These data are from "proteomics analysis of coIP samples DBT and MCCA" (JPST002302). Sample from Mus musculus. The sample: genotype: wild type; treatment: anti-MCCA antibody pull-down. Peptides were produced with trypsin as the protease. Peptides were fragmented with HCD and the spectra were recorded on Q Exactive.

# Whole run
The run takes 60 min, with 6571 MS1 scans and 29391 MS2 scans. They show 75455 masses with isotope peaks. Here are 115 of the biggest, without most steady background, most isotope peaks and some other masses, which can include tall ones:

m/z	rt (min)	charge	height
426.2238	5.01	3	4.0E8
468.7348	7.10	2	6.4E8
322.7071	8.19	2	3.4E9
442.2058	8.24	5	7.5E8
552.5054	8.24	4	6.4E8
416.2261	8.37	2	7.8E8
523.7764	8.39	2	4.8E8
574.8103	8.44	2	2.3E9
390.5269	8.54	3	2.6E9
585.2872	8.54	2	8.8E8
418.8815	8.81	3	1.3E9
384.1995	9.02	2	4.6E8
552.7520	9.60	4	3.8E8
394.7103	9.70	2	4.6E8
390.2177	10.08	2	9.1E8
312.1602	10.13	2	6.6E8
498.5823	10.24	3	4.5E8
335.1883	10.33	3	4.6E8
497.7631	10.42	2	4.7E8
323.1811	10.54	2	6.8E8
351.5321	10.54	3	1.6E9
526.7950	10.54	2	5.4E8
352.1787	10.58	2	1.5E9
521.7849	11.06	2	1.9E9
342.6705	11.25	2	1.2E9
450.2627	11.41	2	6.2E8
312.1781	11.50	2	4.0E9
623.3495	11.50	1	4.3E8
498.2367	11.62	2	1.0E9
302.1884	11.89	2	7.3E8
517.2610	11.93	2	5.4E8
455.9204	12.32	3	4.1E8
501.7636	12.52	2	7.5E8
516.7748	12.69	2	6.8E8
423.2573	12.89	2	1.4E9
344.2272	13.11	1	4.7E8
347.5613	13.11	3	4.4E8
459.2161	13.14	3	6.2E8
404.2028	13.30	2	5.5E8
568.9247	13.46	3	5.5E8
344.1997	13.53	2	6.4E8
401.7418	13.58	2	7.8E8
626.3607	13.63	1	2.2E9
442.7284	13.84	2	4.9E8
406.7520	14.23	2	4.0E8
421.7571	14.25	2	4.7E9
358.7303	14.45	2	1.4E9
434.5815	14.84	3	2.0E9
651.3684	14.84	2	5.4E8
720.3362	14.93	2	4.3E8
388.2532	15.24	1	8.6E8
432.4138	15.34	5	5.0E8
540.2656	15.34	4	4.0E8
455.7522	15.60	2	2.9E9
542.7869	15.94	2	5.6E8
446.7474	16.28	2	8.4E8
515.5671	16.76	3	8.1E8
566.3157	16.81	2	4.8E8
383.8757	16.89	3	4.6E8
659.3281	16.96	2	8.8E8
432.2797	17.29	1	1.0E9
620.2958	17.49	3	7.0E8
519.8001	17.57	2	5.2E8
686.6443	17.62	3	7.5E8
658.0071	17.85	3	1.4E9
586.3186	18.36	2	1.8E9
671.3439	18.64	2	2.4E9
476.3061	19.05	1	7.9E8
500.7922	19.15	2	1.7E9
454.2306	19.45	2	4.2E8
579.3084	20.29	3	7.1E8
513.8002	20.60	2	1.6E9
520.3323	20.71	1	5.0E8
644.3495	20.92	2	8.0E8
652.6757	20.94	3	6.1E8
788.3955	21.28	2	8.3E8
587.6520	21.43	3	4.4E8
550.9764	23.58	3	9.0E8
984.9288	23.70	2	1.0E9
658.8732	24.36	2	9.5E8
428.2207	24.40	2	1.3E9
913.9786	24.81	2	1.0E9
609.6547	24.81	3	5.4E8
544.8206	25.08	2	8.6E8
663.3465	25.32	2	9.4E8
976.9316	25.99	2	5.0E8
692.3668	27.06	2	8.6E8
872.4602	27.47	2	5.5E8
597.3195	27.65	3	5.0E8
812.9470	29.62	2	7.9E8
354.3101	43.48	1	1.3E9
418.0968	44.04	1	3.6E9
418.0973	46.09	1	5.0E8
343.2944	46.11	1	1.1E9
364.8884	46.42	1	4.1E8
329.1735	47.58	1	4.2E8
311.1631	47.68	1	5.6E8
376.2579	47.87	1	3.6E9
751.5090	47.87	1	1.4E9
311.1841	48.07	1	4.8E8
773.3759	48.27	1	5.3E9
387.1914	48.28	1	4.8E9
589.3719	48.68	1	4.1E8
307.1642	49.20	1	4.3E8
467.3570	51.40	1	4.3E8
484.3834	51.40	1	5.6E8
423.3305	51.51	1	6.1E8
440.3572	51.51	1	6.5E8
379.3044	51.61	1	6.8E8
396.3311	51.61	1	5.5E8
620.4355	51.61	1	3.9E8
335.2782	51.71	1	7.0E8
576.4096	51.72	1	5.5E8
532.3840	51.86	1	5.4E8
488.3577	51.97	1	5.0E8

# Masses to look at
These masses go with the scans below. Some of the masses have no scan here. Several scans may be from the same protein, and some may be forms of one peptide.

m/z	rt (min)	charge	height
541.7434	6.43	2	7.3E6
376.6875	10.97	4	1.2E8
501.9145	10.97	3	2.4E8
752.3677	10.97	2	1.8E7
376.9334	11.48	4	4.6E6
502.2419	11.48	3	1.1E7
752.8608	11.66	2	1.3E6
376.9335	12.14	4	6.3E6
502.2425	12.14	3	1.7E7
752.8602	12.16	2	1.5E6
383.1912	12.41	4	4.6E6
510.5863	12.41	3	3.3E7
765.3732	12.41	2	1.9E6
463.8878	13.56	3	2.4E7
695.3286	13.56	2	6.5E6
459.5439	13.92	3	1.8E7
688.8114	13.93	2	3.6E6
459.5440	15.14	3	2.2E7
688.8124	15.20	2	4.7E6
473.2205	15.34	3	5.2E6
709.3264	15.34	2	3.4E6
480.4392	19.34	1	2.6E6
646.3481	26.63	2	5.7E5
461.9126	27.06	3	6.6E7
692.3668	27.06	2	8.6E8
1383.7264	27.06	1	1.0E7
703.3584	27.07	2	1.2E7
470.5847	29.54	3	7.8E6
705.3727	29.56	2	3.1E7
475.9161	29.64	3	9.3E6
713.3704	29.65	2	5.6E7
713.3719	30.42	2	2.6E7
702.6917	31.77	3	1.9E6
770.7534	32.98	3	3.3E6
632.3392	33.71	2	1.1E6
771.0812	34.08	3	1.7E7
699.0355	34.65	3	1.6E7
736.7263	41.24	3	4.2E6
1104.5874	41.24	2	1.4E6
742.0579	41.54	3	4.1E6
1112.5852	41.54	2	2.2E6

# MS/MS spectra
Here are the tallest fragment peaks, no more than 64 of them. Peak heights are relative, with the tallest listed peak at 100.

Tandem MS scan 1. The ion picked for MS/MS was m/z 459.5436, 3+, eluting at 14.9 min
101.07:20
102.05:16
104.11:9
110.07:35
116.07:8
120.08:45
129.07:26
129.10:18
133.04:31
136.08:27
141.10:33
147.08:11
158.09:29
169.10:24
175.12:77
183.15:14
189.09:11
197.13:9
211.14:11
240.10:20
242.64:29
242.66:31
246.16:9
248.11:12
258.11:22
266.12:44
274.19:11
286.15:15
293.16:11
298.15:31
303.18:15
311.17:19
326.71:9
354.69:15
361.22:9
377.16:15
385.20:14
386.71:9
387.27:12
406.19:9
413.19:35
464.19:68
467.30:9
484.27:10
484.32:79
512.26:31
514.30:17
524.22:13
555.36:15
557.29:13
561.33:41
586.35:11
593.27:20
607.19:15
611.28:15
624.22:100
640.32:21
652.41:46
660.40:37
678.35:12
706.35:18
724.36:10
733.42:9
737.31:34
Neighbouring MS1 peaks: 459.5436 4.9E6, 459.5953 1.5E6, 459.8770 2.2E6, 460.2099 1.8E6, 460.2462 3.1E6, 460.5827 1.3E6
Candidate sequences:
- GAHFVQLC(cam)C(cam)Q(deam)R | very high, 99%
Source protein: Methylcrotonoyl-CoA carboxylase beta chain, mitochondrial (Mccc2, Q3ULD5)
Annotated peaks:
* 624.22 = y4
* 175.12 = y1
* 464.19 = y3
* 120.08 = Imm-F
* 266.12 = b3
* 413.19 = b4
* 110.07 = Imm-H
* 737.31 = y5
* 133.04 = Imm-C(cam)
* 512.26 = b5
* 158.09 = y1-NH3
* 129.07 = b2
* 640.32 = b6
* 101.07 = a2
* 286.15 = y2-H2O
* 607.19 = y4-NH3
* 385.20 = a4
* 248.11 = b3-H2O
* 484.27 = a5

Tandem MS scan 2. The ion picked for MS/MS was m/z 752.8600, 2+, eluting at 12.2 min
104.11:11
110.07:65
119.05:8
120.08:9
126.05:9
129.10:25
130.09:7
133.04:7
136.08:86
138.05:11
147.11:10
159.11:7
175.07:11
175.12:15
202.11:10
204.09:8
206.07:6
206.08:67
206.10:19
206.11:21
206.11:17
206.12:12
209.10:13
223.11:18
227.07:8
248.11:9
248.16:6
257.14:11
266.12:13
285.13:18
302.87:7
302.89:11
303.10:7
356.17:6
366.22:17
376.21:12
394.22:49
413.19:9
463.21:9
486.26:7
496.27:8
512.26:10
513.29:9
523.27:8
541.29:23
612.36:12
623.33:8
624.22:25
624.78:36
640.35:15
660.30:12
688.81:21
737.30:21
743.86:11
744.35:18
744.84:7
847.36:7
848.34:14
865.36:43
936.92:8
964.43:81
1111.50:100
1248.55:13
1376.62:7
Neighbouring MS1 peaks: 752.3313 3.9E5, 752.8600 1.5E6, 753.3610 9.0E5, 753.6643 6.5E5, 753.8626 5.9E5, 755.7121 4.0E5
Relative to scan 1, the neutral mass is about 128.10 Da heavier. Shared peaks include scan 1's y1, y4 and y5. Moved by the same mass: that scan's b3 to 394.22 (b4 here), b4 to 541.29 (b5 here), b5 to 640.35 (b6 here).
Candidate sequences:
- KGAHFVQLC(cam)C(cam)Q(deam)R | very high, 98%
Source protein: Methylcrotonoyl-CoA carboxylase beta chain, mitochondrial (Mccc2, Q3ULD5)
Annotated peaks:
* 1111.50 = y8
* 964.43 = y7
* 110.07 = Imm-H
* 394.22 = b4
* 865.36 = y6
* 624.78 = y9++
* 624.22 = y4
* 541.29 = b5
* 737.30 = y5
* 688.81 = y11++
* 744.35 = p-NH3++
* 285.13 = int(HF)
* 366.22 = a4
* 175.12 = y1
* 640.35 = b6
* 848.34 = y6-NH3
* 1248.55 = y9
* 266.12 = int(GAH)
* 209.10 = int(AH)
* 376.21 = b4-H2O
* 660.30 = y10++
* 612.36 = a6
* 257.14 = int(HF-CO)
* 743.86 = p-H2O++
* 512.26 = b9-H2O++
* 413.19 = int(GAHF)
* 513.29 = a5
* 120.08 = Imm-F
* 623.33 = b6-NH3
* 523.27 = b5-H2O
* 1376.62 = y11
* 133.04 = Imm-C(cam)
* 356.17 = int(AHF)

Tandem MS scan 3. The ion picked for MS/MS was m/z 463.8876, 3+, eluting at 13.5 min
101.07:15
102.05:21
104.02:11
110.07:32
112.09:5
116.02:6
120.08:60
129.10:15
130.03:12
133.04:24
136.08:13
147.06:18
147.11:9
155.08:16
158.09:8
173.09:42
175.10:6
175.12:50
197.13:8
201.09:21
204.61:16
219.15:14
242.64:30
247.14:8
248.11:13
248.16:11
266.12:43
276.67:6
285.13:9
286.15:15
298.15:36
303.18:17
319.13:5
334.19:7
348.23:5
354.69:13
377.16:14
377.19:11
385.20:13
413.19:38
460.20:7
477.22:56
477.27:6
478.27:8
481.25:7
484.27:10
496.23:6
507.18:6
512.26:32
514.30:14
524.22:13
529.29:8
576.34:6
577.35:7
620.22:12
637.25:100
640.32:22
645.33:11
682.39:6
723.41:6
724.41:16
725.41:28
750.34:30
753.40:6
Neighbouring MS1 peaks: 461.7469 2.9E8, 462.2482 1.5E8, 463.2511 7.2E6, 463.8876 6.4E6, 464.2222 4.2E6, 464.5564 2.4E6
Relative to scan 1, the neutral mass is about 13.03 Da heavier. Recurring here: that scan's b3, b4, b5, b6 and y1. Moved by the same mass: scan 1's y3 to 477.22, y4 to 637.25, y5 to 750.34.
Candidate sequences:
- GAHFVQLC(cam)C(pam)QR | high, 90%
Source protein: Methylcrotonoyl-CoA carboxylase beta chain, mitochondrial (Mccc2, Q3ULD5)
Annotated peaks:
* 637.25 = y4
* 120.08 = Imm-F
* 477.22 = y3
* 175.12 = y1
* 266.12 = b3
* 413.19 = b4
* 512.26 = b5
* 110.07 = Imm-H
* 750.34 = y5
* 133.04 = Imm-C(cam)
* 640.32 = b6
* 303.18 = y2
* 101.07 = a2
* 286.15 = y2-NH3
* 219.15 = int(FV-CO)
* 248.11 = b3-H2O
* 385.20 = a4
* 620.22 = y4-NH3
* 484.27 = a5
* 285.13 = int(HF)
* 158.09 = y1-NH3
* 247.14 = int(FV)
* 460.20 = y3-NH3
* 753.40 = b7
* 319.13 = y4++
* 112.09 = Imm-R-NH3

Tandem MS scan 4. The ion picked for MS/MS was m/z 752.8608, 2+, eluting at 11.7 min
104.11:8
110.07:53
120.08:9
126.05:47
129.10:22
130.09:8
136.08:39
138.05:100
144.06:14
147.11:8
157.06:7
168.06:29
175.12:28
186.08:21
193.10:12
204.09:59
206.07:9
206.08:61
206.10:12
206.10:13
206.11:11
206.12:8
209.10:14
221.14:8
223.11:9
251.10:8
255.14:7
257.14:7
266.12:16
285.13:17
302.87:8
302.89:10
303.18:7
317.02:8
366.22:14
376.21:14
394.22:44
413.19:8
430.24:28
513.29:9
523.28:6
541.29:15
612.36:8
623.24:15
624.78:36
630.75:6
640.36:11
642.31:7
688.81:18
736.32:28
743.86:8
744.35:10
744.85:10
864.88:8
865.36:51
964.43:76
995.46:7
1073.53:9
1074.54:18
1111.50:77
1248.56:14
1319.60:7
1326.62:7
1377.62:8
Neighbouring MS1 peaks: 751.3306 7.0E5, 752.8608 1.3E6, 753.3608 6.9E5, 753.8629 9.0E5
The same precursor as scan 2. A modification may sit on another residue here, which would move the fragments between the two sites. The peaks in common include scan 2's b6, y1, y6, y7, y8, y9, y9++ and y11++.
Candidate sequences:
- KGAHFVQ(deam)LC(cam)C(cam)QR | very high, 99%
Source protein: Methylcrotonoyl-CoA carboxylase beta chain, mitochondrial (Mccc2, Q3ULD5)
Annotated peaks:
* 1111.50 = y8
* 964.43 = y7
* 110.07 = Imm-H
* 865.36 = y6
* 394.22 = b4
* 624.78 = y9++
* 736.32 = y5
* 175.12 = y1
* 688.81 = y11++
* 285.13 = int(HF)
* 266.12 = int(GAH)
* 623.24 = y4
* 541.29 = b5
* 366.22 = a4
* 209.10 = int(AH)
* 376.21 = b4-H2O
* 1248.56 = y9
* 640.36 = b6
* 744.85 = p-NH3++ isotope
* 744.35 = p-NH3++
* 120.08 = Imm-F
* 513.29 = a5
* 413.19 = int(GAHF)
* 612.36 = a6
* 743.86 = p-H2O++
* 257.14 = int(HF-CO)
* 303.18 = y2
* 1319.60 = y10
* 523.28 = b5-H2O

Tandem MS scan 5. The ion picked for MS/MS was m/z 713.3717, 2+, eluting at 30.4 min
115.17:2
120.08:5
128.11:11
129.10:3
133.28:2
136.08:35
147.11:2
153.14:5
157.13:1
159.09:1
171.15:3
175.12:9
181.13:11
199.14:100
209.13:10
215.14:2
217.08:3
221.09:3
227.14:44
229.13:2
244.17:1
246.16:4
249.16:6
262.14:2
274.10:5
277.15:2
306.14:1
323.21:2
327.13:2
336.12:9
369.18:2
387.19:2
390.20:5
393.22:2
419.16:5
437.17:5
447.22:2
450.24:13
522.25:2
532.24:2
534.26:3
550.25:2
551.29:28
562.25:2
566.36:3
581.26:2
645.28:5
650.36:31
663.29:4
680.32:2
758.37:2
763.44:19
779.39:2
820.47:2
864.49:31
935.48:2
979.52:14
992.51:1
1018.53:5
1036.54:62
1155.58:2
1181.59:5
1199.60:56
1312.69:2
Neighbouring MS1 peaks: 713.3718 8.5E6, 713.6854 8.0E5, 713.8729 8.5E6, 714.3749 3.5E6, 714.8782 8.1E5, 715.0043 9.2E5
Candidate sequences:
- (ac)-ALYGDTLVTGFAR | moderate, 80%
Source protein: Methylcrotonoyl-CoA carboxylase beta chain, mitochondrial (Mccc2, Q3ULD5), if the peptide is right
Annotated peaks:
* 199.14 = a2
* 1036.54 = y10
* 1199.60 = y11
* 227.14 = b2
* 136.08 = Imm-Y
* 864.49 = y8
* 650.36 = y6
* 551.29 = y5
* 763.44 = y7
* 979.52 = y9
* 450.24 = y4
* 209.13 = b2-H2O
* 175.12 = y1
* 336.12 = int(YGD)
* 249.16 = int(LY-CO)
* 120.08 = Imm-F
* 1018.53 = y10-H2O
* 645.28 = b6-H2O
* 1181.59 = y11-H2O
* 437.17 = int(YGDT)
* 390.20 = b3
* 274.10 = int(GDT)
* 246.16 = y2
* 663.29 = b6
* 221.09 = int(YG)
* 534.26 = y5-NH3
* 217.08 = int(DT)
* 229.13 = y2-NH3
* 215.14 = int(TL)
* 447.22 = b4
* 393.22 = y3
* 562.25 = b5
* 277.15 = int(LY)
* 387.19 = int(GDTL)
* 758.37 = b7-H2O
* 1312.69 = y12
* 306.14 = int(TGF)

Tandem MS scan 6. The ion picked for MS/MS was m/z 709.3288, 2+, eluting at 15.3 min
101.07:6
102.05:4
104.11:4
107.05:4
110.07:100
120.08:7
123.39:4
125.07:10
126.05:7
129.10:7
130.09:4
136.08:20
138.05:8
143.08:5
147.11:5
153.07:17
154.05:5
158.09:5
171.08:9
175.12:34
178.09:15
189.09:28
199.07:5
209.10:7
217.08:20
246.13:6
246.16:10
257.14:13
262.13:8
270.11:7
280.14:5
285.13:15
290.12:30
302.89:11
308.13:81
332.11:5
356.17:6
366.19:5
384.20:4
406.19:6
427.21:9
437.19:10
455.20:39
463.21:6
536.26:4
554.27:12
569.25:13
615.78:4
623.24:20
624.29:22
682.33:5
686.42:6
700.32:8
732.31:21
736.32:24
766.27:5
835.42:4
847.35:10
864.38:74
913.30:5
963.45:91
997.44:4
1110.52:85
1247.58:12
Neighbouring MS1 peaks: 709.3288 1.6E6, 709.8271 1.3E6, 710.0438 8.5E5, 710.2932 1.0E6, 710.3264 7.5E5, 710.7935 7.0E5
Relative to scan 4, the neutral mass is about 87.06 Da lighter. Shared peaks include that scan's y1, y4 and y5.
Candidate sequences:
- (ac)-GAHFVQLC(cam)C(cam)QR | high, 85%
Source protein: Methylcrotonoyl-CoA carboxylase beta chain, mitochondrial (Mccc2, Q3ULD5)
Annotated peaks:
* 110.07 = Imm-H
* 963.45 = y7
* 1110.52 = y8
* 308.13 = b3
* 864.38 = y6
* 455.20 = b4
* 175.12 = y1
* 290.12 = b3-H2O
* 736.32 = y5
* 624.29 = y9++
* 623.24 = y4
* 153.07 = b2-H2O
* 285.13 = int(HF)
* 257.14 = int(HF-CO)
* 554.27 = b5
* 1247.58 = y9
* 847.35 = y6-NH3
* 437.19 = b4-H2O
* 171.08 = b2
* 427.21 = a4
* 700.32 = p-H2O++
* 120.08 = Imm-F
* 209.10 = int(AH)
* 463.21 = y3
* 356.17 = int(AHF)
* 101.07 = Imm-Q
* 280.14 = a3
* 682.33 = b6
* 143.08 = a2
* 158.09 = y1-NH3
* 536.26 = b5-H2O
* 384.20 = int(HFV)
* 615.78 = y9-NH3++

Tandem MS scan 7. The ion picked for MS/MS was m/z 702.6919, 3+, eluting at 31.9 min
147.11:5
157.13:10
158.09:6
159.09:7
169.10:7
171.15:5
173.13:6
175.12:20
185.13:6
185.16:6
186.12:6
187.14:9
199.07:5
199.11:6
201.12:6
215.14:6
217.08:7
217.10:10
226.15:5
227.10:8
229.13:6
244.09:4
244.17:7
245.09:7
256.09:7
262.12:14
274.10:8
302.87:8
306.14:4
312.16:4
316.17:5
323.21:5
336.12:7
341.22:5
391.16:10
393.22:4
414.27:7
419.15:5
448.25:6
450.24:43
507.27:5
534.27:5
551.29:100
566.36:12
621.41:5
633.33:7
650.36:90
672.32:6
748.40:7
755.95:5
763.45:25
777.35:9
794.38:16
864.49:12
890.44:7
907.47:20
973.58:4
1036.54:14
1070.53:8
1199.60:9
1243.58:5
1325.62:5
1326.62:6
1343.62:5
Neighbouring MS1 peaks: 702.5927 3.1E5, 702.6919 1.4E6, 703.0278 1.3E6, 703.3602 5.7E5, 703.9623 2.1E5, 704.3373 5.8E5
Candidate sequences:
- FNEFK(cam)ALYGDTLVTGFAR | moderate, 70%
Source protein: Methylcrotonoyl-CoA carboxylase beta chain, mitochondrial (Mccc2, Q3ULD5), if the peptide is right
Annotated peaks:
* 551.29 = y5
* 650.36 = y6
* 450.24 = y4
* 763.45 = y7
* 907.47 = b7
* 175.12 = y1
* 794.38 = b6
* 1036.54 = y10
* 262.12 = b2
* 864.49 = y8
* 391.16 = b3
* 157.13 = int(AL-CO)
* 187.14 = int(TL-CO)
* 1199.60 = y11
* 777.35 = b6-NH3
* 1070.53 = b8
* 274.10 = int(GDT)
* 336.12 = int(YGD)
* 890.44 = b7-NH3
* 245.09 = b2-NH3
* 633.33 = y6-NH3
* 217.08 = int(DT)
* 256.09 = int(GDT-H2O)
* 201.12 = int(VT)
* 185.13 = int(AL)
* 229.13 = y2-NH3
* 672.32 = b11++
* 173.13 = int(VT-CO)
* 158.09 = y1-NH3
* 1326.62 = b11-H2O isotope
* 215.14 = int(TL)
* 199.07 = int(DT-H2O)
* 1325.62 = b11-H2O
* 1343.62 = b11
* 534.27 = y5-NH3
* 393.22 = y3
* 244.09 = int(NE)
* 306.14 = int(TGF)

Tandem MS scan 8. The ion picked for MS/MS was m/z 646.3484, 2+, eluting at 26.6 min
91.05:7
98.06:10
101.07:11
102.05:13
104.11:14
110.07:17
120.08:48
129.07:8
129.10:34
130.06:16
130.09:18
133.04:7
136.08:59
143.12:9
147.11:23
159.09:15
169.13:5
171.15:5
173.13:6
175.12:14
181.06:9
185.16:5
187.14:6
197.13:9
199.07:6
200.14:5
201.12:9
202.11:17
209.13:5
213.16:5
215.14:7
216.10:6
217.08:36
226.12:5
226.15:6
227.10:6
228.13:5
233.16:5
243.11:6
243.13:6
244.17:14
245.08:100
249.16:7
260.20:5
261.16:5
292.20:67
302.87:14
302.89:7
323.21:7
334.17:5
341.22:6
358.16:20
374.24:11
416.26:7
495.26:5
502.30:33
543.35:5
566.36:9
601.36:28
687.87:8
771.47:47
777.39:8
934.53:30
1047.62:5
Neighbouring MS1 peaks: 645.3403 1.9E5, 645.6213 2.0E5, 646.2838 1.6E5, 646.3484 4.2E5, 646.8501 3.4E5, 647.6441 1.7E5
Candidate sequences:
- DELYGIVGANLK | very high, 99%
Source protein: Methylcrotonoyl-CoA carboxylase beta chain, mitochondrial (Mccc2, Q3ULD5)
Annotated peaks:
* 245.08 = b2
* 136.08 = Imm-Y
* 771.47 = y8
* 217.08 = a2
* 129.10 = y1-H2O
* 502.30 = y5
* 934.53 = y9
* 601.36 = y6
* 147.11 = y1
* 358.16 = b3
* 130.09 = y1-NH3
* 102.05 = Imm-E
* 374.24 = y3
* 101.07 = int(GA-CO)
* 129.07 = int(GA)
* 215.14 = int(EL-CO)
* 243.13 = int(EL)
* 341.22 = int(IVGA)
* 243.11 = int(GAN)
* 1047.62 = y10
* 334.17 = int(LYG)
* 185.16 = int(IV-CO)
* 213.16 = int(IV)
* 228.13 = int(NL)
* 200.14 = int(NL-CO)
* 260.20 = y2

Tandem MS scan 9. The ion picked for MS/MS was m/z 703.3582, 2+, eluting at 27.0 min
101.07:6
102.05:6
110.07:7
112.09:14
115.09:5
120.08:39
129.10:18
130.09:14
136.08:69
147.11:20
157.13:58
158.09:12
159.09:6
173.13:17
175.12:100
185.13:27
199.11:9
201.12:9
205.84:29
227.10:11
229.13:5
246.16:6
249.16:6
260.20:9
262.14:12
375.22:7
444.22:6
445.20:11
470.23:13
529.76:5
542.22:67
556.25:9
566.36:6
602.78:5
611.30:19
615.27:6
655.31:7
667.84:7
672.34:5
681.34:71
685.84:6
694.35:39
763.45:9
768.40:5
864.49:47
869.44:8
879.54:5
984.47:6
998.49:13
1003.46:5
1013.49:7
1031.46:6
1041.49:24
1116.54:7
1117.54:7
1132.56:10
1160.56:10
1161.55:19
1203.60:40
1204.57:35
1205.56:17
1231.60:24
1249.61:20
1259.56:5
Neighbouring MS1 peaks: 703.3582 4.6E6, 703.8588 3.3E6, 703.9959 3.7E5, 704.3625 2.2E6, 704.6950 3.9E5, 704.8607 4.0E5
Candidate sequences:
- ALYGDTLVTGFAR and a sodium ion in place of a proton (+21.982 Da), position not fixed by the fragments | high, 90%
Source protein: Methylcrotonoyl-CoA carboxylase beta chain, mitochondrial (Mccc2, Q3ULD5)
Annotated peaks:
* 175.12 = y1
* 136.08 = Imm-Y
* 542.22 = b5
* 157.13 = a2
* 864.49 = y8
* 1203.60 = a12
* 694.35 = p-H2O++
* 120.08 = Imm-F
* 185.13 = b2
* 1041.49 = y10-NH3
* 1231.60 = b12
* 611.30 = y11++
* 173.13 = int(VT-CO)
* 112.09 = Imm-R-NH3
* 158.09 = y1-NH3
* 1160.56 = b11
* 1132.56 = a11
* 763.45 = y7
* 201.12 = int(VT)
* 1013.49 = b10
* 667.84 = y12++
* 246.16 = y2
* 984.47 = y9-NH3
* 529.76 = y10++
* 229.13 = y2-NH3
* 602.78 = y11-NH3++

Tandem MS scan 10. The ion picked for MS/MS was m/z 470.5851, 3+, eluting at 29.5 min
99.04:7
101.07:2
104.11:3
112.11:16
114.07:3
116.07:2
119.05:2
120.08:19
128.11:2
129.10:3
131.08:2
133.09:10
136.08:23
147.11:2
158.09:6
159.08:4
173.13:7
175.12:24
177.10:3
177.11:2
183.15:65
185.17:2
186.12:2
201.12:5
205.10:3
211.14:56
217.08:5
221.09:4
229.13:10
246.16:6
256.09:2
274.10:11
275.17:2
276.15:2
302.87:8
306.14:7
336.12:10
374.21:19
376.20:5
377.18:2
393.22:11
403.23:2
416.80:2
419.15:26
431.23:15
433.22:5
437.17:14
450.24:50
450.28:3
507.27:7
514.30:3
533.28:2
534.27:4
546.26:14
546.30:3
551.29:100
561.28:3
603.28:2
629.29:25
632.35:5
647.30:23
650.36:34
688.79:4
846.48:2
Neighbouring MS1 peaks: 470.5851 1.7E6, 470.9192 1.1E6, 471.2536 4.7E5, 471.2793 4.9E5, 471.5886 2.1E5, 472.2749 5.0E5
Compared with scan 9, this peptide measures about 4.03 Da heavier. Shared peaks include that scan's y1 and y2. Shifted by that mass: that scan's b5 to 546.26.
Candidate sequences:
- (+26)-ALYGDTLVTGFAR | high, 90%
Source protein: Methylcrotonoyl-CoA carboxylase beta chain, mitochondrial (Mccc2, Q3ULD5)
Annotated peaks:
* 551.29 = y5
* 183.15 = a2
* 211.14 = b2
* 450.24 = y4
* 650.36 = y6
* 629.29 = b6-H2O
* 175.12 = y1
* 647.30 = b6
* 136.08 = Imm-Y
* 374.21 = b3
* 120.08 = Imm-F
* 431.23 = b4
* 437.17 = int(YGDT)
* 546.26 = b5
* 274.10 = int(GDT)
* 393.22 = y3
* 229.13 = y2-NH3
* 336.12 = int(YGD)
* 306.14 = int(TGF)
* 173.13 = int(VT-CO)
* 246.16 = y2
* 158.09 = y1-NH3
* 632.35 = y6-H2O
* 201.12 = int(VT)
* 217.08 = int(DT)
* 433.22 = y4-NH3
* 376.20 = y3-NH3
* 534.27 = y5-NH3
* 159.08 = int(TG)
* 221.09 = int(YG)
* 205.10 = int(GF)
* 177.10 = int(GF-CO)
* 256.09 = int(GDT-H2O)
* 377.18 = int(TGFA)
* 533.28 = y5-H2O
* 131.08 = int(TG-CO)
* 276.15 = y5++
* 846.48 = y8-H2O

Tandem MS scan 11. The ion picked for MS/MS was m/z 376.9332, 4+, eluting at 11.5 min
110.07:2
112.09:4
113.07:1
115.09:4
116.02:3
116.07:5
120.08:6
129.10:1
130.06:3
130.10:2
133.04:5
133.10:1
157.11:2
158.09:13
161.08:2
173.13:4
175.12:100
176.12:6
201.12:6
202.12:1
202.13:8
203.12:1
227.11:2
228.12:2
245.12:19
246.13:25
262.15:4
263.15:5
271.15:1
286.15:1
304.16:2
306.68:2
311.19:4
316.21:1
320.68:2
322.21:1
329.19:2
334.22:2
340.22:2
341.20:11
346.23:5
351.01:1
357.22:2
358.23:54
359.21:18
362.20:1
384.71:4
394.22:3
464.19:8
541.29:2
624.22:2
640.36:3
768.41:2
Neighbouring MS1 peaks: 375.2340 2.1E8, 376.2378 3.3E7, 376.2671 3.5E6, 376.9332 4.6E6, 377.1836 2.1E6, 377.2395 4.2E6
The same neutral mass as scan 2, at another charge. Shared peaks include that scan's b4, b5, b6, y1 and y4.
Candidate sequences:
- KGAHFVQLC(cam)C(cam)Q(deam)R | very high, 99%
Source protein: Methylcrotonoyl-CoA carboxylase beta chain, mitochondrial (Mccc2, Q3ULD5)
Annotated peaks:
* 175.12 = y1
* 158.09 = y1-NH3
* 464.19 = y3
* 120.08 = b3-H2O++
* 133.04 = Imm-C(cam)
* 112.09 = Imm-R-NH3
* 384.71 = b7++
* 640.36 = b6
* 394.22 = b4
* 304.16 = y2
* 624.22 = y4
* 541.29 = b5
* 320.68 = b6++
* 157.11 = y1-H2O
* 110.07 = Imm-H
* 768.41 = b7
* 286.15 = y2-H2O
* 271.15 = b5++

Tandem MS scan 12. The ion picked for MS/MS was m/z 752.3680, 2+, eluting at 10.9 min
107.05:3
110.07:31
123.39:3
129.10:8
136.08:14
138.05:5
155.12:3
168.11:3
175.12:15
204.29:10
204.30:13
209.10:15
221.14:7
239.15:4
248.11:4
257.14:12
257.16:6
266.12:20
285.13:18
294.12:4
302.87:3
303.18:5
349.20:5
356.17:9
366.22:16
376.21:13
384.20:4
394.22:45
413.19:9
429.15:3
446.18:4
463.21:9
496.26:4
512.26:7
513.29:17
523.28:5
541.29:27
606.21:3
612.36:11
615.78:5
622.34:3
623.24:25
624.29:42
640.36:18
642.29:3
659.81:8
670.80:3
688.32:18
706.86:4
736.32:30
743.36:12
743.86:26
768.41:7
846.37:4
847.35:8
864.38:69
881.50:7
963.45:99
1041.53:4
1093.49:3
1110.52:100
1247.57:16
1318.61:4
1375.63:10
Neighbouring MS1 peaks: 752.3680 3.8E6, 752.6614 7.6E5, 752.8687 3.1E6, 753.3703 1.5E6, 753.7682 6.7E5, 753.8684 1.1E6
Against scan 11, the neutral mass is about 0.98 Da lighter. The peaks in common include that scan's b4, b5, b6, b7 and y1. Moved by the same mass: scan 11's y2 to 303.18, y3 to 463.21, y4 to 623.24.
Candidate sequences:
- KGAHFVQLC(cam)C(cam)QR | very high, 99%
Source protein: Methylcrotonoyl-CoA carboxylase beta chain, mitochondrial (Mccc2, Q3ULD5)
Annotated peaks:
* 1110.52 = y8
* 963.45 = y7
* 864.38 = y6
* 394.22 = b4
* 624.29 = y9++
* 110.07 = Imm-H
* 736.32 = y5
* 541.29 = b5
* 743.86 = p-NH3++
* 623.24 = y4
* 266.12 = int(GAH)
* 688.32 = y11++
* 640.36 = b6
* 285.13 = int(HF)
* 513.29 = a5
* 366.22 = a4
* 1247.57 = y9
* 209.10 = int(AH)
* 175.12 = y1
* 376.21 = b4-H2O
* 743.36 = p-H2O++
* 257.14 = int(HF-CO)
* 612.36 = a6
* 1375.63 = y11
* 413.19 = int(GAHF)
* 356.17 = int(AHF)
* 463.21 = y3
* 847.35 = y6-NH3
* 659.81 = y10++
* 512.26 = b9-H2O++
* 768.41 = b7
* 881.50 = b8
* 257.16 = b3
* 523.28 = b5-H2O
* 303.18 = y2
* 615.78 = y9-NH3++
* 239.15 = b3-H2O
* 1041.53 = b9
* 446.18 = y3-NH3
* 384.20 = int(HFV)
* 1318.61 = y10
* 168.11 = b2-H2O
* 1093.49 = y8-NH3
* 606.21 = y4-NH3
* 622.34 = b6-H2O

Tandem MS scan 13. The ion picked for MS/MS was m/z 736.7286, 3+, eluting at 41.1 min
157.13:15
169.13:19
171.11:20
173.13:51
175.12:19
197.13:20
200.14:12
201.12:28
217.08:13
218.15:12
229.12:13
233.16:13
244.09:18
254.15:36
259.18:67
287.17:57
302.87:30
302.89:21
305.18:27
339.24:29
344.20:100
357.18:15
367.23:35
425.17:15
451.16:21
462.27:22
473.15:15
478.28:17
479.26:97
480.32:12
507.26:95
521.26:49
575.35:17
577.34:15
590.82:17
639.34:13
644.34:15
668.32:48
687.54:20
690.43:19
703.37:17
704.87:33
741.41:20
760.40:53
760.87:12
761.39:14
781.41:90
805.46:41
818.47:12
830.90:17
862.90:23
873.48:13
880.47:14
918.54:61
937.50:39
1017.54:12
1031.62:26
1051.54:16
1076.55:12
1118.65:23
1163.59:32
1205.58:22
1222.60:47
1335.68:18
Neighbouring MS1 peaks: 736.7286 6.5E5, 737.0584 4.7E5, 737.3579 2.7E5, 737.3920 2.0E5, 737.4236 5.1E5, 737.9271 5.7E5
Candidate sequences:
- (+26)-IFGYPVGIIGNNGVLFSESAK | high, 90%
Source protein: Methylcrotonoyl-CoA carboxylase beta chain, mitochondrial (Mccc2, Q3ULD5)
Annotated peaks:
* 344.20 = b3
* 479.26 = a4
* 507.26 = b4
* 781.41 = y7
* 259.18 = a2
* 287.17 = b2
* 760.40 = b7
* 521.26 = y5
* 668.32 = y6
* 1222.60 = y12
* 937.50 = y9
* 254.15 = int(PVG)
* 367.23 = int(PVGI)
* 201.12 = y2-NH3
* 305.18 = y3
* 1205.58 = y12-NH3
* 171.11 = int(GI)
* 197.13 = int(PV)
* 169.13 = int(PV-CO)
* 1335.68 = y13
* 1051.54 = y10
* 880.47 = y8
* 873.48 = b8
* 217.08 = int(SE)
* 200.14 = y2-H2O
* 480.32 = int(PVGII)
* 218.15 = y2

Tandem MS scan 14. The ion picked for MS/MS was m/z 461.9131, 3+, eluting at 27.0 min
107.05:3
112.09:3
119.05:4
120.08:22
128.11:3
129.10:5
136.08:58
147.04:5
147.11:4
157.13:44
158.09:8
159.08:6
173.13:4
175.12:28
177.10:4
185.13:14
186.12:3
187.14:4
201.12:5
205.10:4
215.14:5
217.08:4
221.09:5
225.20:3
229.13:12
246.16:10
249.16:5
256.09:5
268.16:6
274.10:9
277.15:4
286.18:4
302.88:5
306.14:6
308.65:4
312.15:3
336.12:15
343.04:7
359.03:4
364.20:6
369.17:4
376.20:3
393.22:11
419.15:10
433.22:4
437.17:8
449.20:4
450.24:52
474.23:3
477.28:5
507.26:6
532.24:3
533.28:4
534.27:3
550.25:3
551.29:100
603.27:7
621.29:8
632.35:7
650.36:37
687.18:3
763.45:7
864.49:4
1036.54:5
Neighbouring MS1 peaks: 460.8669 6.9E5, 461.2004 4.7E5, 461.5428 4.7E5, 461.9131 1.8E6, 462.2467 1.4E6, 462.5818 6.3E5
Compared with scan 9, the neutral mass is about 21.98 Da lighter. The peaks in common include scan 9's b2, y1, y2, y7 and y8.
Candidate sequences:
- ALYGDTLVTGFAR | very high, 99%
Source protein: Methylcrotonoyl-CoA carboxylase beta chain, mitochondrial (Mccc2, Q3ULD5)
Annotated peaks:
* 551.29 = y5
* 136.08 = Imm-Y
* 450.24 = y4
* 157.13 = a2
* 650.36 = y6
* 175.12 = y1
* 120.08 = Imm-F
* 336.12 = int(YGD)
* 185.13 = b2
* 229.13 = y2-NH3
* 393.22 = y3
* 246.16 = y2
* 274.10 = int(GDT)
* 621.29 = b6
* 158.09 = y1-NH3
* 437.17 = int(YGDT)
* 632.35 = y6-H2O
* 603.27 = b6-H2O
* 763.45 = y7
* 306.14 = int(TGF)
* 159.08 = int(TG)
* 215.14 = int(TL)
* 249.16 = int(LY-CO)
* 221.09 = int(YG)
* 256.09 = int(GDT-H2O)
* 201.12 = int(VT)
* 1036.54 = y10
* 533.28 = y5-H2O
* 864.49 = y8
* 173.13 = int(VT-CO)
* 177.10 = int(GF-CO)
* 205.10 = int(GF)
* 187.14 = int(TL-CO)
* 433.22 = y4-NH3
* 449.20 = int(LYGD)
* 217.08 = int(DT)
* 277.15 = int(LY)
* 534.27 = y5-NH3
* 112.09 = Imm-R-NH3
* 376.20 = y3-NH3

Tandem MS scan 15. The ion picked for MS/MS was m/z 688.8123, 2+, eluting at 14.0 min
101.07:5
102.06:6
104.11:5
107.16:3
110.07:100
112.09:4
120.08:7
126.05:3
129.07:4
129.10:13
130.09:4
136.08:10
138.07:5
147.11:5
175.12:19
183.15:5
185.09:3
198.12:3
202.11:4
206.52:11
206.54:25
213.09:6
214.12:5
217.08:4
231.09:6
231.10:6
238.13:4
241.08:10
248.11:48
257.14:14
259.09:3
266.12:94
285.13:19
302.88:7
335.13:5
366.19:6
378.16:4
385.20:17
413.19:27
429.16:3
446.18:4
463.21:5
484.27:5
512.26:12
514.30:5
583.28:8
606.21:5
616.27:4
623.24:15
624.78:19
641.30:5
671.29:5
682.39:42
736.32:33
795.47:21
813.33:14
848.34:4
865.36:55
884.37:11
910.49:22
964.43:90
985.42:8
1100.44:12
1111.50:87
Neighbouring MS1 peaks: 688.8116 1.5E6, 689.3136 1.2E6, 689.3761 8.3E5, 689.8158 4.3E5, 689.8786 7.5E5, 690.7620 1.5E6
The same neutral mass as scan 1, in a different charge state. A modification may sit on another residue here, which would move the fragments between the two sites. The peaks in common include that scan's b2, b3, b4, b5 and y1.
Candidate sequences:
- GAHFVQ(deam)LC(cam)C(cam)QR | very high, 99%
Source protein: Methylcrotonoyl-CoA carboxylase beta chain, mitochondrial (Mccc2, Q3ULD5)
Annotated peaks:
* 110.07 = Imm-H
* 266.12 = b3
* 964.43 = y7
* 1111.50 = y8
* 865.36 = y6
* 248.11 = b3-H2O
* 736.32 = y5
* 413.19 = b4
* 175.12 = y1
* 285.13 = int(HF)
* 624.78 = y9++
* 385.20 = a4
* 623.24 = y4
* 257.14 = int(HF-CO)
* 512.26 = b5
* 120.08 = Imm-F
* 463.21 = y3
* 101.07 = a2
* 606.21 = y4-NH3
* 641.30 = b6
* 484.27 = a5
* 129.07 = b2
* 238.13 = a3
* 446.18 = y3-NH3
* 616.27 = y9-NH3++
* 848.34 = y6-NH3
* 112.09 = Imm-R-NH3

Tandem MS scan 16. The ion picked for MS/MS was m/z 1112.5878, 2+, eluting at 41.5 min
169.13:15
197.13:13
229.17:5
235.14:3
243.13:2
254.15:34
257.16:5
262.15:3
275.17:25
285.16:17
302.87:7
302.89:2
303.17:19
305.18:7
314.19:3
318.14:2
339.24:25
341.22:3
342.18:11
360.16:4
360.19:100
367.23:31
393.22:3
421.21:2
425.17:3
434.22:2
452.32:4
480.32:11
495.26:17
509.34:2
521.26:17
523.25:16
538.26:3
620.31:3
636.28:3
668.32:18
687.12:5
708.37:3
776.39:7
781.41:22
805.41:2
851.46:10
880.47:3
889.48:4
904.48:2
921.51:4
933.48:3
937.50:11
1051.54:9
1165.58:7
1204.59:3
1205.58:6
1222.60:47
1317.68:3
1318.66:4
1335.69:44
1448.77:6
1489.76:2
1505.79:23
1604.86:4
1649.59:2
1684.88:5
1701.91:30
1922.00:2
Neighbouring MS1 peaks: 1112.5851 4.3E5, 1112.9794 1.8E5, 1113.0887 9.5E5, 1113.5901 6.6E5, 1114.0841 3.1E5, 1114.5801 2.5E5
Against scan 13, this peptide measures about 16.00 Da heavier. The peaks in common include that scan's y5, y6, y7, y8, y9, y10, y12 and y13. Shifted by that mass: scan 13's b2 to 303.17, b3 to 360.19, b4 to 523.25, b7 to 776.39, b8 to 889.48.
Candidate sequences:
- (ac)-IFGYPVGIIGNNGVLFSESAK | high, 85%
Source protein: Methylcrotonoyl-CoA carboxylase beta chain, mitochondrial (Mccc2, Q3ULD5)
Annotated peaks:
* 360.19 = b3
* 1222.60 = y12
* 1335.69 = y13
* 254.15 = int(PVG)
* 367.23 = int(PVGI)
* 1701.91 = y17
* 275.17 = a2
* 1505.79 = y15
* 781.41 = y7
* 303.17 = b2
* 668.32 = y6
* 285.16 = b2-H2O
* 495.26 = a4
* 521.26 = y5
* 523.25 = b4
* 169.13 = int(PV-CO)
* 197.13 = int(PV)
* 342.18 = b3-H2O
* 480.32 = int(PVGII)
* 937.50 = y9
* 851.46 = y17++
* 1051.54 = y10
* 1165.58 = y11
* 305.18 = y3
* 776.39 = b7
* 1448.77 = y14
* 1205.58 = y12-NH3
* 1684.88 = y17-NH3
* 1318.66 = y13-NH3
* 1604.86 = y16
* 889.48 = b8
* 880.47 = y8
* 341.22 = int(GIIG)
* 1204.59 = y12-H2O
* 620.31 = b5
* 1317.68 = y13-H2O
* 434.22 = y4
* 1922.00 = y19
* 318.14 = int(GYP)

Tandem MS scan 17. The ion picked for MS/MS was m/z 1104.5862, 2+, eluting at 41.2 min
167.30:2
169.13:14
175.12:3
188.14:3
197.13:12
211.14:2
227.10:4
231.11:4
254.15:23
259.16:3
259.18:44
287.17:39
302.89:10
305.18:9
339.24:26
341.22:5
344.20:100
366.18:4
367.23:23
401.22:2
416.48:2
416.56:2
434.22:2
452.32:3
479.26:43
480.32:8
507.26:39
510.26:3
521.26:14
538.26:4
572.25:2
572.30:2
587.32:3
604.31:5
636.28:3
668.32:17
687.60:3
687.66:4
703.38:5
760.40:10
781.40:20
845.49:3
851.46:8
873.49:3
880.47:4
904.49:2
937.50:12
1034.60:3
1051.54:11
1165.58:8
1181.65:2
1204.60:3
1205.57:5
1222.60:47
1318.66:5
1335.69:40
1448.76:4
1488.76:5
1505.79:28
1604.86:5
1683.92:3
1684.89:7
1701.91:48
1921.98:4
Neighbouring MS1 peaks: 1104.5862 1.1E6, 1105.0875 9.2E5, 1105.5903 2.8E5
The same neutral mass as scan 13, at another charge and at about the same time. Shared peaks include that scan's y5, y6, y7, y8, y9, y10, y12 and y13.
Candidate sequences:
- (+26)-IFGYPVGIIGNNGVLFSESAK | high, 90%
Source protein: Methylcrotonoyl-CoA carboxylase beta chain, mitochondrial (Mccc2, Q3ULD5)
Annotated peaks:
* 344.20 = b3
* 1701.91 = y17
* 1222.60 = y12
* 259.18 = a2
* 479.26 = a4
* 1335.69 = y13
* 507.26 = b4
* 287.17 = b2
* 1505.79 = y15
* 367.23 = int(PVGI)
* 254.15 = int(PVG)
* 781.40 = y7
* 668.32 = y6
* 169.13 = int(PV-CO)
* 521.26 = y5
* 937.50 = y9
* 197.13 = int(PV)
* 1051.54 = y10
* 760.40 = b7
* 305.18 = y3
* 480.32 = int(PVGII)
* 851.46 = y17++
* 1165.58 = y11
* 1684.89 = y17-NH3
* 604.31 = b5
* 341.22 = int(GIIG)
* 1205.57 = y12-NH3
* 703.38 = b6
* 1318.66 = y13-NH3
* 1604.86 = y16
* 1488.76 = y15-NH3
* 1448.76 = y14
* 880.47 = y8
* 873.49 = b8
* 845.49 = a8
* 1204.60 = y12-H2O
* 434.22 = y4

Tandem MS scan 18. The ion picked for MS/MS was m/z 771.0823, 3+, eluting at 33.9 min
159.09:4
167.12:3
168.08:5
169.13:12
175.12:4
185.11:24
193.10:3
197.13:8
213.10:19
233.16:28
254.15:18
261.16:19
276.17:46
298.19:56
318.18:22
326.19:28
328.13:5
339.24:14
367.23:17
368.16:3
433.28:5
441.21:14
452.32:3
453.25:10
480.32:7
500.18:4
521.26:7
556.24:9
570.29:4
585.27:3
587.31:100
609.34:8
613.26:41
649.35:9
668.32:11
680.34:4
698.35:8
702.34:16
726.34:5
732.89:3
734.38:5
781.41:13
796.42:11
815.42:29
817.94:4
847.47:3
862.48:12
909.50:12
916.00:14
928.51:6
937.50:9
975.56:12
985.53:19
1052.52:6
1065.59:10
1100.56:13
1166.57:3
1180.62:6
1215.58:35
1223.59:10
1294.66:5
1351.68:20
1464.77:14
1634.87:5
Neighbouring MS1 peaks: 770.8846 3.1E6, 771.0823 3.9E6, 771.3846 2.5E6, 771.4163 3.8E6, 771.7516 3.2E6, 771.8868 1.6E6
Candidate sequences:
- IFGYPVGIIGNN(deam)GVLFSESAKK | very high, 98%
Source protein: Methylcrotonoyl-CoA carboxylase beta chain, mitochondrial (Mccc2, Q3ULD5)
Annotated peaks:
* 233.16 = a2
* 318.18 = b3
* 1351.68 = y13
* 261.16 = b2
* 254.15 = int(PVG)
* 367.23 = int(PVGI)
* 1464.77 = y14
* 916.00 = y18++
* 909.50 = y8
* 796.42 = y7
* 1065.59 = y10
* 649.35 = y6
* 480.32 = int(PVGII)
* 1180.62 = y11
* 433.28 = y4
* 1294.66 = y12
* 1634.87 = y16
* 734.38 = b7
* 817.94 = y16++
* 847.47 = b8
* 732.89 = y14++
* 368.16 = int(FGY)

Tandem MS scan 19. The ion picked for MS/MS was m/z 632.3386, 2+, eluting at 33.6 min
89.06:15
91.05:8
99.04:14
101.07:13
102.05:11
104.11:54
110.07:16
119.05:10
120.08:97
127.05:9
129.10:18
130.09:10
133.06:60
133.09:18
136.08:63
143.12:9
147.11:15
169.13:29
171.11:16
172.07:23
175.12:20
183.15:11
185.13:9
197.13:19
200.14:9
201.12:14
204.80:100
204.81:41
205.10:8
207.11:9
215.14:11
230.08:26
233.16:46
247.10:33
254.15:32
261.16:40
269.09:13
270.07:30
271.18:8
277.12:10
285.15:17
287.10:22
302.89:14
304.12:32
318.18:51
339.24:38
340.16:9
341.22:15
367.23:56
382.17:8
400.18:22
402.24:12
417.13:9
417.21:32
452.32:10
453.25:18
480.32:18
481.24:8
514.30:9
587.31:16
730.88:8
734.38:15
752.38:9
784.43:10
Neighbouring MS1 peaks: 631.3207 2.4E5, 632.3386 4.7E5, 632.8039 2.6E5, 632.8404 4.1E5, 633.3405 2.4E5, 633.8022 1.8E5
Relative to scan 18, this peptide measures about 1047.56 Da lighter. Shared peaks include that scan's b2, b3 and b7. Moved by the same mass: that scan's y11 to 133.06 (y1 here), y12 to 247.10 (y2 here), y13 to 304.12 (y3 here), y14 to 417.21 (y4 here), y16 to 587.31 (y6 here).
Candidate sequences:
- IFGYPVGIIGNN | very high, 99%
Source protein: Methylcrotonoyl-CoA carboxylase beta chain, mitochondrial (Mccc2, Q3ULD5)
Annotated peaks:
* 120.08 = Imm-F
* 136.08 = Imm-Y
* 133.06 = y1
* 367.23 = int(PVGI)
* 318.18 = b3
* 233.16 = a2
* 261.16 = b2
* 247.10 = y2
* 254.15 = int(PVG)
* 304.12 = y3
* 417.21 = y4
* 230.08 = y2-NH3
* 287.10 = y3-NH3
* 400.18 = y4-NH3
* 453.25 = a4
* 480.32 = int(PVGII)
* 285.15 = int(IGN)
* 587.31 = y6
* 734.38 = b7
* 341.22 = int(GIIG)
* 481.24 = b4

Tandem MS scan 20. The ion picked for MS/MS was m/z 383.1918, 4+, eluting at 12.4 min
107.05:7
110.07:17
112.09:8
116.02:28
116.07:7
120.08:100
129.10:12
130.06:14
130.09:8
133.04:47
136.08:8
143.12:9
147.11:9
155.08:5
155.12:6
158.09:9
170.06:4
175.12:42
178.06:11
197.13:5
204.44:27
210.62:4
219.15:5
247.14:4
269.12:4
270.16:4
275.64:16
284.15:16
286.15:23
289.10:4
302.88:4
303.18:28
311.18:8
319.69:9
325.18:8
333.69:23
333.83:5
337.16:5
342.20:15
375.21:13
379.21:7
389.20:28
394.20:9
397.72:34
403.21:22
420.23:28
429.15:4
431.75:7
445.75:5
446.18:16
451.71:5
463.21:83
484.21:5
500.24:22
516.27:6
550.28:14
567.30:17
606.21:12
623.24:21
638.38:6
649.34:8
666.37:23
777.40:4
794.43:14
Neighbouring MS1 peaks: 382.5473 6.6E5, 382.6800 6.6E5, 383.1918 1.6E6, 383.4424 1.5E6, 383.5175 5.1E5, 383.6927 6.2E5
Relative to scan 12, the neutral mass is about 26.02 Da heavier. The peaks in common include scan 12's y1, y2, y3 and y4. Moved by the same mass: that scan's b4 to 420.23, b5 to 567.30, b6 to 666.37, b7 to 794.43.
Candidate sequences:
- (+26)-KGAHFVQLC(cam)C(cam)QR | high, 85%
Source protein: Methylcrotonoyl-CoA carboxylase beta chain, mitochondrial (Mccc2, Q3ULD5)
Annotated peaks:
* 120.08 = Imm-F
* 463.21 = y3
* 133.04 = Imm-C(cam)
* 175.12 = y1
* 397.72 = b7++
* 389.20 = b7-NH3++
* 303.18 = y2
* 420.23 = b4
* 286.15 = y2-NH3
* 666.37 = b6
* 333.69 = b6++
* 403.21 = b4-NH3
* 623.24 = y4
* 567.30 = b5
* 110.07 = Imm-H
* 284.15 = b5++
* 446.18 = y3-NH3
* 275.64 = b5-NH3++
* 550.28 = b5-NH3
* 794.43 = b7
* 606.21 = y4-NH3
* 158.09 = y1-NH3
* 325.18 = b6-NH3++
* 649.34 = b6-NH3
* 112.09 = Imm-R-NH3
* 155.12 = b1
* 638.38 = a6
* 219.15 = int(FV-CO)
* 445.75 = b8-NH3++
* 289.10 = int(C(cam)Q)
* 210.62 = b4++
* 777.40 = b7-NH3
* 247.14 = int(FV)

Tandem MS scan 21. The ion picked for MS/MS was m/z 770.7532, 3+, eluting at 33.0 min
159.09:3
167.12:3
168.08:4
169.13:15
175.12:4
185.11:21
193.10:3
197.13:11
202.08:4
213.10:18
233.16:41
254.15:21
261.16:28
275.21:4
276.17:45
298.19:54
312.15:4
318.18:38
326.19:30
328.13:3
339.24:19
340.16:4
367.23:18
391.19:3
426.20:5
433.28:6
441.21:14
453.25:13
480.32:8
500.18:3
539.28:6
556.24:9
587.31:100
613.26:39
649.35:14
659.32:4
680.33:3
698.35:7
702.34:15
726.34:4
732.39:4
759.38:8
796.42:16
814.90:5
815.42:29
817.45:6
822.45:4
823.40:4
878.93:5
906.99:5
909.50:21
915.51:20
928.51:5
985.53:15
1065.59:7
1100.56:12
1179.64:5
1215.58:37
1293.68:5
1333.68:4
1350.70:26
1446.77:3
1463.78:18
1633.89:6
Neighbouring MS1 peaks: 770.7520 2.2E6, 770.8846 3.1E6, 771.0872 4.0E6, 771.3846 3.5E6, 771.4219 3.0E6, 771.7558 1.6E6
Compared with scan 18, the neutral mass is about 0.99 Da lighter. Shared peaks include that scan's b2, b3, y4, y6, y7, y8 and y10. Shifted by that mass, divided by the ion's charge: scan 18's y11 to 1179.64, y12 to 1293.68, y13 to 1350.70, y14 to 1463.78, y14++ to 732.39.
Candidate sequences:
- IFGYPVGIIGNNGVLFSESAKK | very high, 99%
Source protein: Methylcrotonoyl-CoA carboxylase beta chain, mitochondrial (Mccc2, Q3ULD5)
Annotated peaks:
* 233.16 = a2
* 318.18 = b3
* 261.16 = b2
* 1350.70 = y13
* 909.50 = y8
* 254.15 = int(PVG)
* 915.51 = y18++
* 367.23 = int(PVGI)
* 1463.78 = y14
* 796.42 = y7
* 649.35 = y6
* 480.32 = int(PVGII)
* 1065.59 = y10
* 817.45 = y16++
* 1633.89 = y16
* 433.28 = y4
* 1179.64 = y11
* 906.99 = y18-NH3++
* 1293.68 = y12
* 732.39 = y14++
* 1333.68 = y13-NH3
* 275.21 = y2
* 1446.77 = y14-NH3

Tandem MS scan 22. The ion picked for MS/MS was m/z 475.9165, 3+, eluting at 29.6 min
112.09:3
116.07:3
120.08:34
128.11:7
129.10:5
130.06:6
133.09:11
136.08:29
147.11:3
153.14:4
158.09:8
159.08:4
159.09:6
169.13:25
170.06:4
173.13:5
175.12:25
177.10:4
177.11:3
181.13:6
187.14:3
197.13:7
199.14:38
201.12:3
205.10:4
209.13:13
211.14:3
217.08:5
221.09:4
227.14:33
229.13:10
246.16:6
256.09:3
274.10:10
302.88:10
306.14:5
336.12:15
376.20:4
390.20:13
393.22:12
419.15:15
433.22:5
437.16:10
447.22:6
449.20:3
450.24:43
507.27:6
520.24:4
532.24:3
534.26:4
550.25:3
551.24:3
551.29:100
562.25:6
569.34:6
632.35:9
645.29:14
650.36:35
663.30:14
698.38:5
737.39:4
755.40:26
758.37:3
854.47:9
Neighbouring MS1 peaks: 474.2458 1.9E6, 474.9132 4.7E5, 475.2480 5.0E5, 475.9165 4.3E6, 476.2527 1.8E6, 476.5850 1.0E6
Relative to scan 14, this peptide measures about 42.01 Da heavier. Recurring here: scan 14's y1, y2, y3, y4, y5 and y6. Moved by the same mass: scan 14's b2 to 227.14, b6 to 663.30.
Candidate sequences:
- (ac)-ALYGDTLVTGFAR | high, 90%
Source protein: Methylcrotonoyl-CoA carboxylase beta chain, mitochondrial (Mccc2, Q3ULD5)
Annotated peaks:
* 551.29 = y5
* 450.24 = y4
* 199.14 = a2
* 650.36 = y6
* 120.08 = Imm-F
* 227.14 = b2
* 136.08 = Imm-Y
* 175.12 = y1
* 336.12 = int(YGD)
* 663.30 = b6
* 645.29 = b6-H2O
* 209.13 = b2-H2O
* 390.20 = b3
* 393.22 = y3
* 437.16 = int(YGDT)
* 274.10 = int(GDT)
* 229.13 = y2-NH3
* 632.35 = y6-H2O
* 158.09 = y1-NH3
* 447.22 = b4
* 246.16 = y2
* 562.25 = b5
* 217.08 = int(DT)
* 306.14 = int(TGF)
* 433.22 = y4-NH3
* 173.13 = int(VT-CO)
* 221.09 = int(YG)
* 205.10 = int(GF)
* 376.20 = y3-NH3
* 177.10 = int(GF-CO)
* 159.08 = int(TG)
* 534.26 = y5-NH3
* 112.09 = Imm-R-NH3
* 758.37 = b7-H2O
* 201.12 = int(VT)
* 256.09 = int(GDT-H2O)
* 449.20 = int(LYGD)

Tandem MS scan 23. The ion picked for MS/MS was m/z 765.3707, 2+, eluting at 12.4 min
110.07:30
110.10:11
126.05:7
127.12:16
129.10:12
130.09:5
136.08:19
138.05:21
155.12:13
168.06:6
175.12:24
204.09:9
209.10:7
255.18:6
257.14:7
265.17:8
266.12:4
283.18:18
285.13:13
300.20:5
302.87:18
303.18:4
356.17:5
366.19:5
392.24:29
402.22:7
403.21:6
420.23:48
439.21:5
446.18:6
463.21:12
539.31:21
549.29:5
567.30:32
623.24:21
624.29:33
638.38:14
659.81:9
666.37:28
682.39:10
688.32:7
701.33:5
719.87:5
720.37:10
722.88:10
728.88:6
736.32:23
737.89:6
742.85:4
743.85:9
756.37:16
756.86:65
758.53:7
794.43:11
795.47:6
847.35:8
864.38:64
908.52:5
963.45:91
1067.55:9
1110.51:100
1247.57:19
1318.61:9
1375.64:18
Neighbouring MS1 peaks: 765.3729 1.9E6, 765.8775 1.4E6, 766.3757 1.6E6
Same neutral mass as scan 20, in a different charge state and at about the same time. Recurring here: scan 20's b4, b5, b6, b7, y1, y2, y3 and y4.
Candidate sequences:
- (+26)-KGAHFVQLC(cam)C(cam)QR | high, 90%
Source protein: Methylcrotonoyl-CoA carboxylase beta chain, mitochondrial (Mccc2, Q3ULD5)
Annotated peaks:
* 1110.51 = y8
* 963.45 = y7
* 756.86 = p-NH3++
* 864.38 = y6
* 420.23 = b4
* 624.29 = y9++
* 567.30 = b5
* 110.07 = Imm-H
* 392.24 = a4
* 666.37 = b6
* 175.12 = y1
* 736.32 = y5
* 539.31 = a5
* 623.24 = y4
* 1247.57 = y9
* 1375.64 = y11
* 283.18 = b3
* 756.37 = p-H2O++
* 127.12 = a1
* 638.38 = a6
* 155.12 = b1
* 285.13 = int(HF)
* 463.21 = y3
* 794.43 = b7
* 659.81 = y10++
* 1067.55 = b9
* 1318.61 = y10
* 847.35 = y6-NH3
* 265.17 = b3-H2O
* 402.22 = b4-H2O
* 257.14 = int(HF-CO)
* 209.10 = int(AH)
* 688.32 = y11++
* 255.18 = a3
* 446.18 = y3-NH3
* 403.21 = b4-NH3
* 356.17 = int(AHF)
* 549.29 = b5-H2O
* 266.12 = int(GAH)
* 303.18 = y2

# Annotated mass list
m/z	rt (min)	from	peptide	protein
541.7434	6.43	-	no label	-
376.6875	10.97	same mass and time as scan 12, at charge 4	KGAHFVQLC(cam)C(cam)QR	Mccc2
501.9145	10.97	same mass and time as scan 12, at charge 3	KGAHFVQLC(cam)C(cam)QR	Mccc2
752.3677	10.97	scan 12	KGAHFVQLC(cam)C(cam)QR	Mccc2
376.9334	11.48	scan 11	KGAHFVQLC(cam)C(cam)Q(deam)R	Mccc2
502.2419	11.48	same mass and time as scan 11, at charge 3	KGAHFVQLC(cam)C(cam)Q(deam)R	Mccc2
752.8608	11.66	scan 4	KGAHFVQ(deam)LC(cam)C(cam)QR	Mccc2
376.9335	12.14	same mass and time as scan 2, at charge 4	KGAHFVQLC(cam)C(cam)Q(deam)R	Mccc2
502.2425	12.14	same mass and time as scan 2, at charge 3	KGAHFVQLC(cam)C(cam)Q(deam)R	Mccc2
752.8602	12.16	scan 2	KGAHFVQLC(cam)C(cam)Q(deam)R	Mccc2
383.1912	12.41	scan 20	(+26)-KGAHFVQLC(cam)C(cam)QR	Mccc2
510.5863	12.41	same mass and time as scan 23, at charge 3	(+26)-KGAHFVQLC(cam)C(cam)QR	Mccc2
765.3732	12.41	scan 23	(+26)-KGAHFVQLC(cam)C(cam)QR	Mccc2
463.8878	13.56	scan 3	GAHFVQLC(cam)C(pam)QR	Mccc2
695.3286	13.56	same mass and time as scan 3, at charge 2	GAHFVQLC(cam)C(pam)QR	Mccc2
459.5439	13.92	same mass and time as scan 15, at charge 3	GAHFVQ(deam)LC(cam)C(cam)QR	Mccc2
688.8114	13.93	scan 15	GAHFVQ(deam)LC(cam)C(cam)QR	Mccc2
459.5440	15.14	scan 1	GAHFVQLC(cam)C(cam)Q(deam)R	Mccc2
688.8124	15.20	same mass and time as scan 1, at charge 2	GAHFVQLC(cam)C(cam)Q(deam)R	Mccc2
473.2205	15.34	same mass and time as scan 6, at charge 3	(ac)-GAHFVQLC(cam)C(cam)QR	Mccc2
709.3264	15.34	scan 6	(ac)-GAHFVQLC(cam)C(cam)QR	Mccc2
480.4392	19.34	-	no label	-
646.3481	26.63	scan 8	DELYGIVGANLK	Mccc2
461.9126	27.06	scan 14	ALYGDTLVTGFAR	Mccc2
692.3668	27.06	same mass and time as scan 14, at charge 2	ALYGDTLVTGFAR	Mccc2
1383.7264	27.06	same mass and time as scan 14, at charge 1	ALYGDTLVTGFAR	Mccc2
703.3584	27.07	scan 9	ALYGDTLVTGFAR plus a sodium ion in place of a proton (+21.982 Da), site not determined	Mccc2
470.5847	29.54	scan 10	(+26)-ALYGDTLVTGFAR	Mccc2
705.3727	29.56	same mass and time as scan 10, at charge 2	(+26)-ALYGDTLVTGFAR	Mccc2
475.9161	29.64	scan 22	(ac)-ALYGDTLVTGFAR	Mccc2
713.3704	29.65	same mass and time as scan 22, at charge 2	(ac)-ALYGDTLVTGFAR	Mccc2
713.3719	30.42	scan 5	(ac)-ALYGDTLVTGFAR (uncertain)	Mccc2, if the peptide is right
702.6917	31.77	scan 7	FNEFK(cam)ALYGDTLVTGFAR (uncertain)	Mccc2, if the peptide is right
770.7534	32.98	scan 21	IFGYPVGIIGNNGVLFSESAKK	Mccc2
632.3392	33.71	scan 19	IFGYPVGIIGNN	Mccc2
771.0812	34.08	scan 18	IFGYPVGIIGNN(deam)GVLFSESAKK	Mccc2
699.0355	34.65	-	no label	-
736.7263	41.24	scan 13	(+26)-IFGYPVGIIGNNGVLFSESAK	Mccc2
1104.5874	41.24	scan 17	(+26)-IFGYPVGIIGNNGVLFSESAK	Mccc2
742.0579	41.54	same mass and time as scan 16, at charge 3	(ac)-IFGYPVGIIGNNGVLFSESAK	Mccc2
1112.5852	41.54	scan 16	(ac)-IFGYPVGIIGNNGVLFSESAK	Mccc2

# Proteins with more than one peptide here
- Scans 1, 2, 3, 4, 6, 8, 9, 10, 11, 12, 13, 14, 15, 16, 17, 18, 19, 20, 21, 22 and 23: 7 peptides of Methylcrotonoyl-CoA carboxylase beta chain, mitochondrial (Mccc2, Q3ULD5). These scans cover residues 315-326 and 349-394 of its 563 residues. Scans 5 and 7 may belong here too.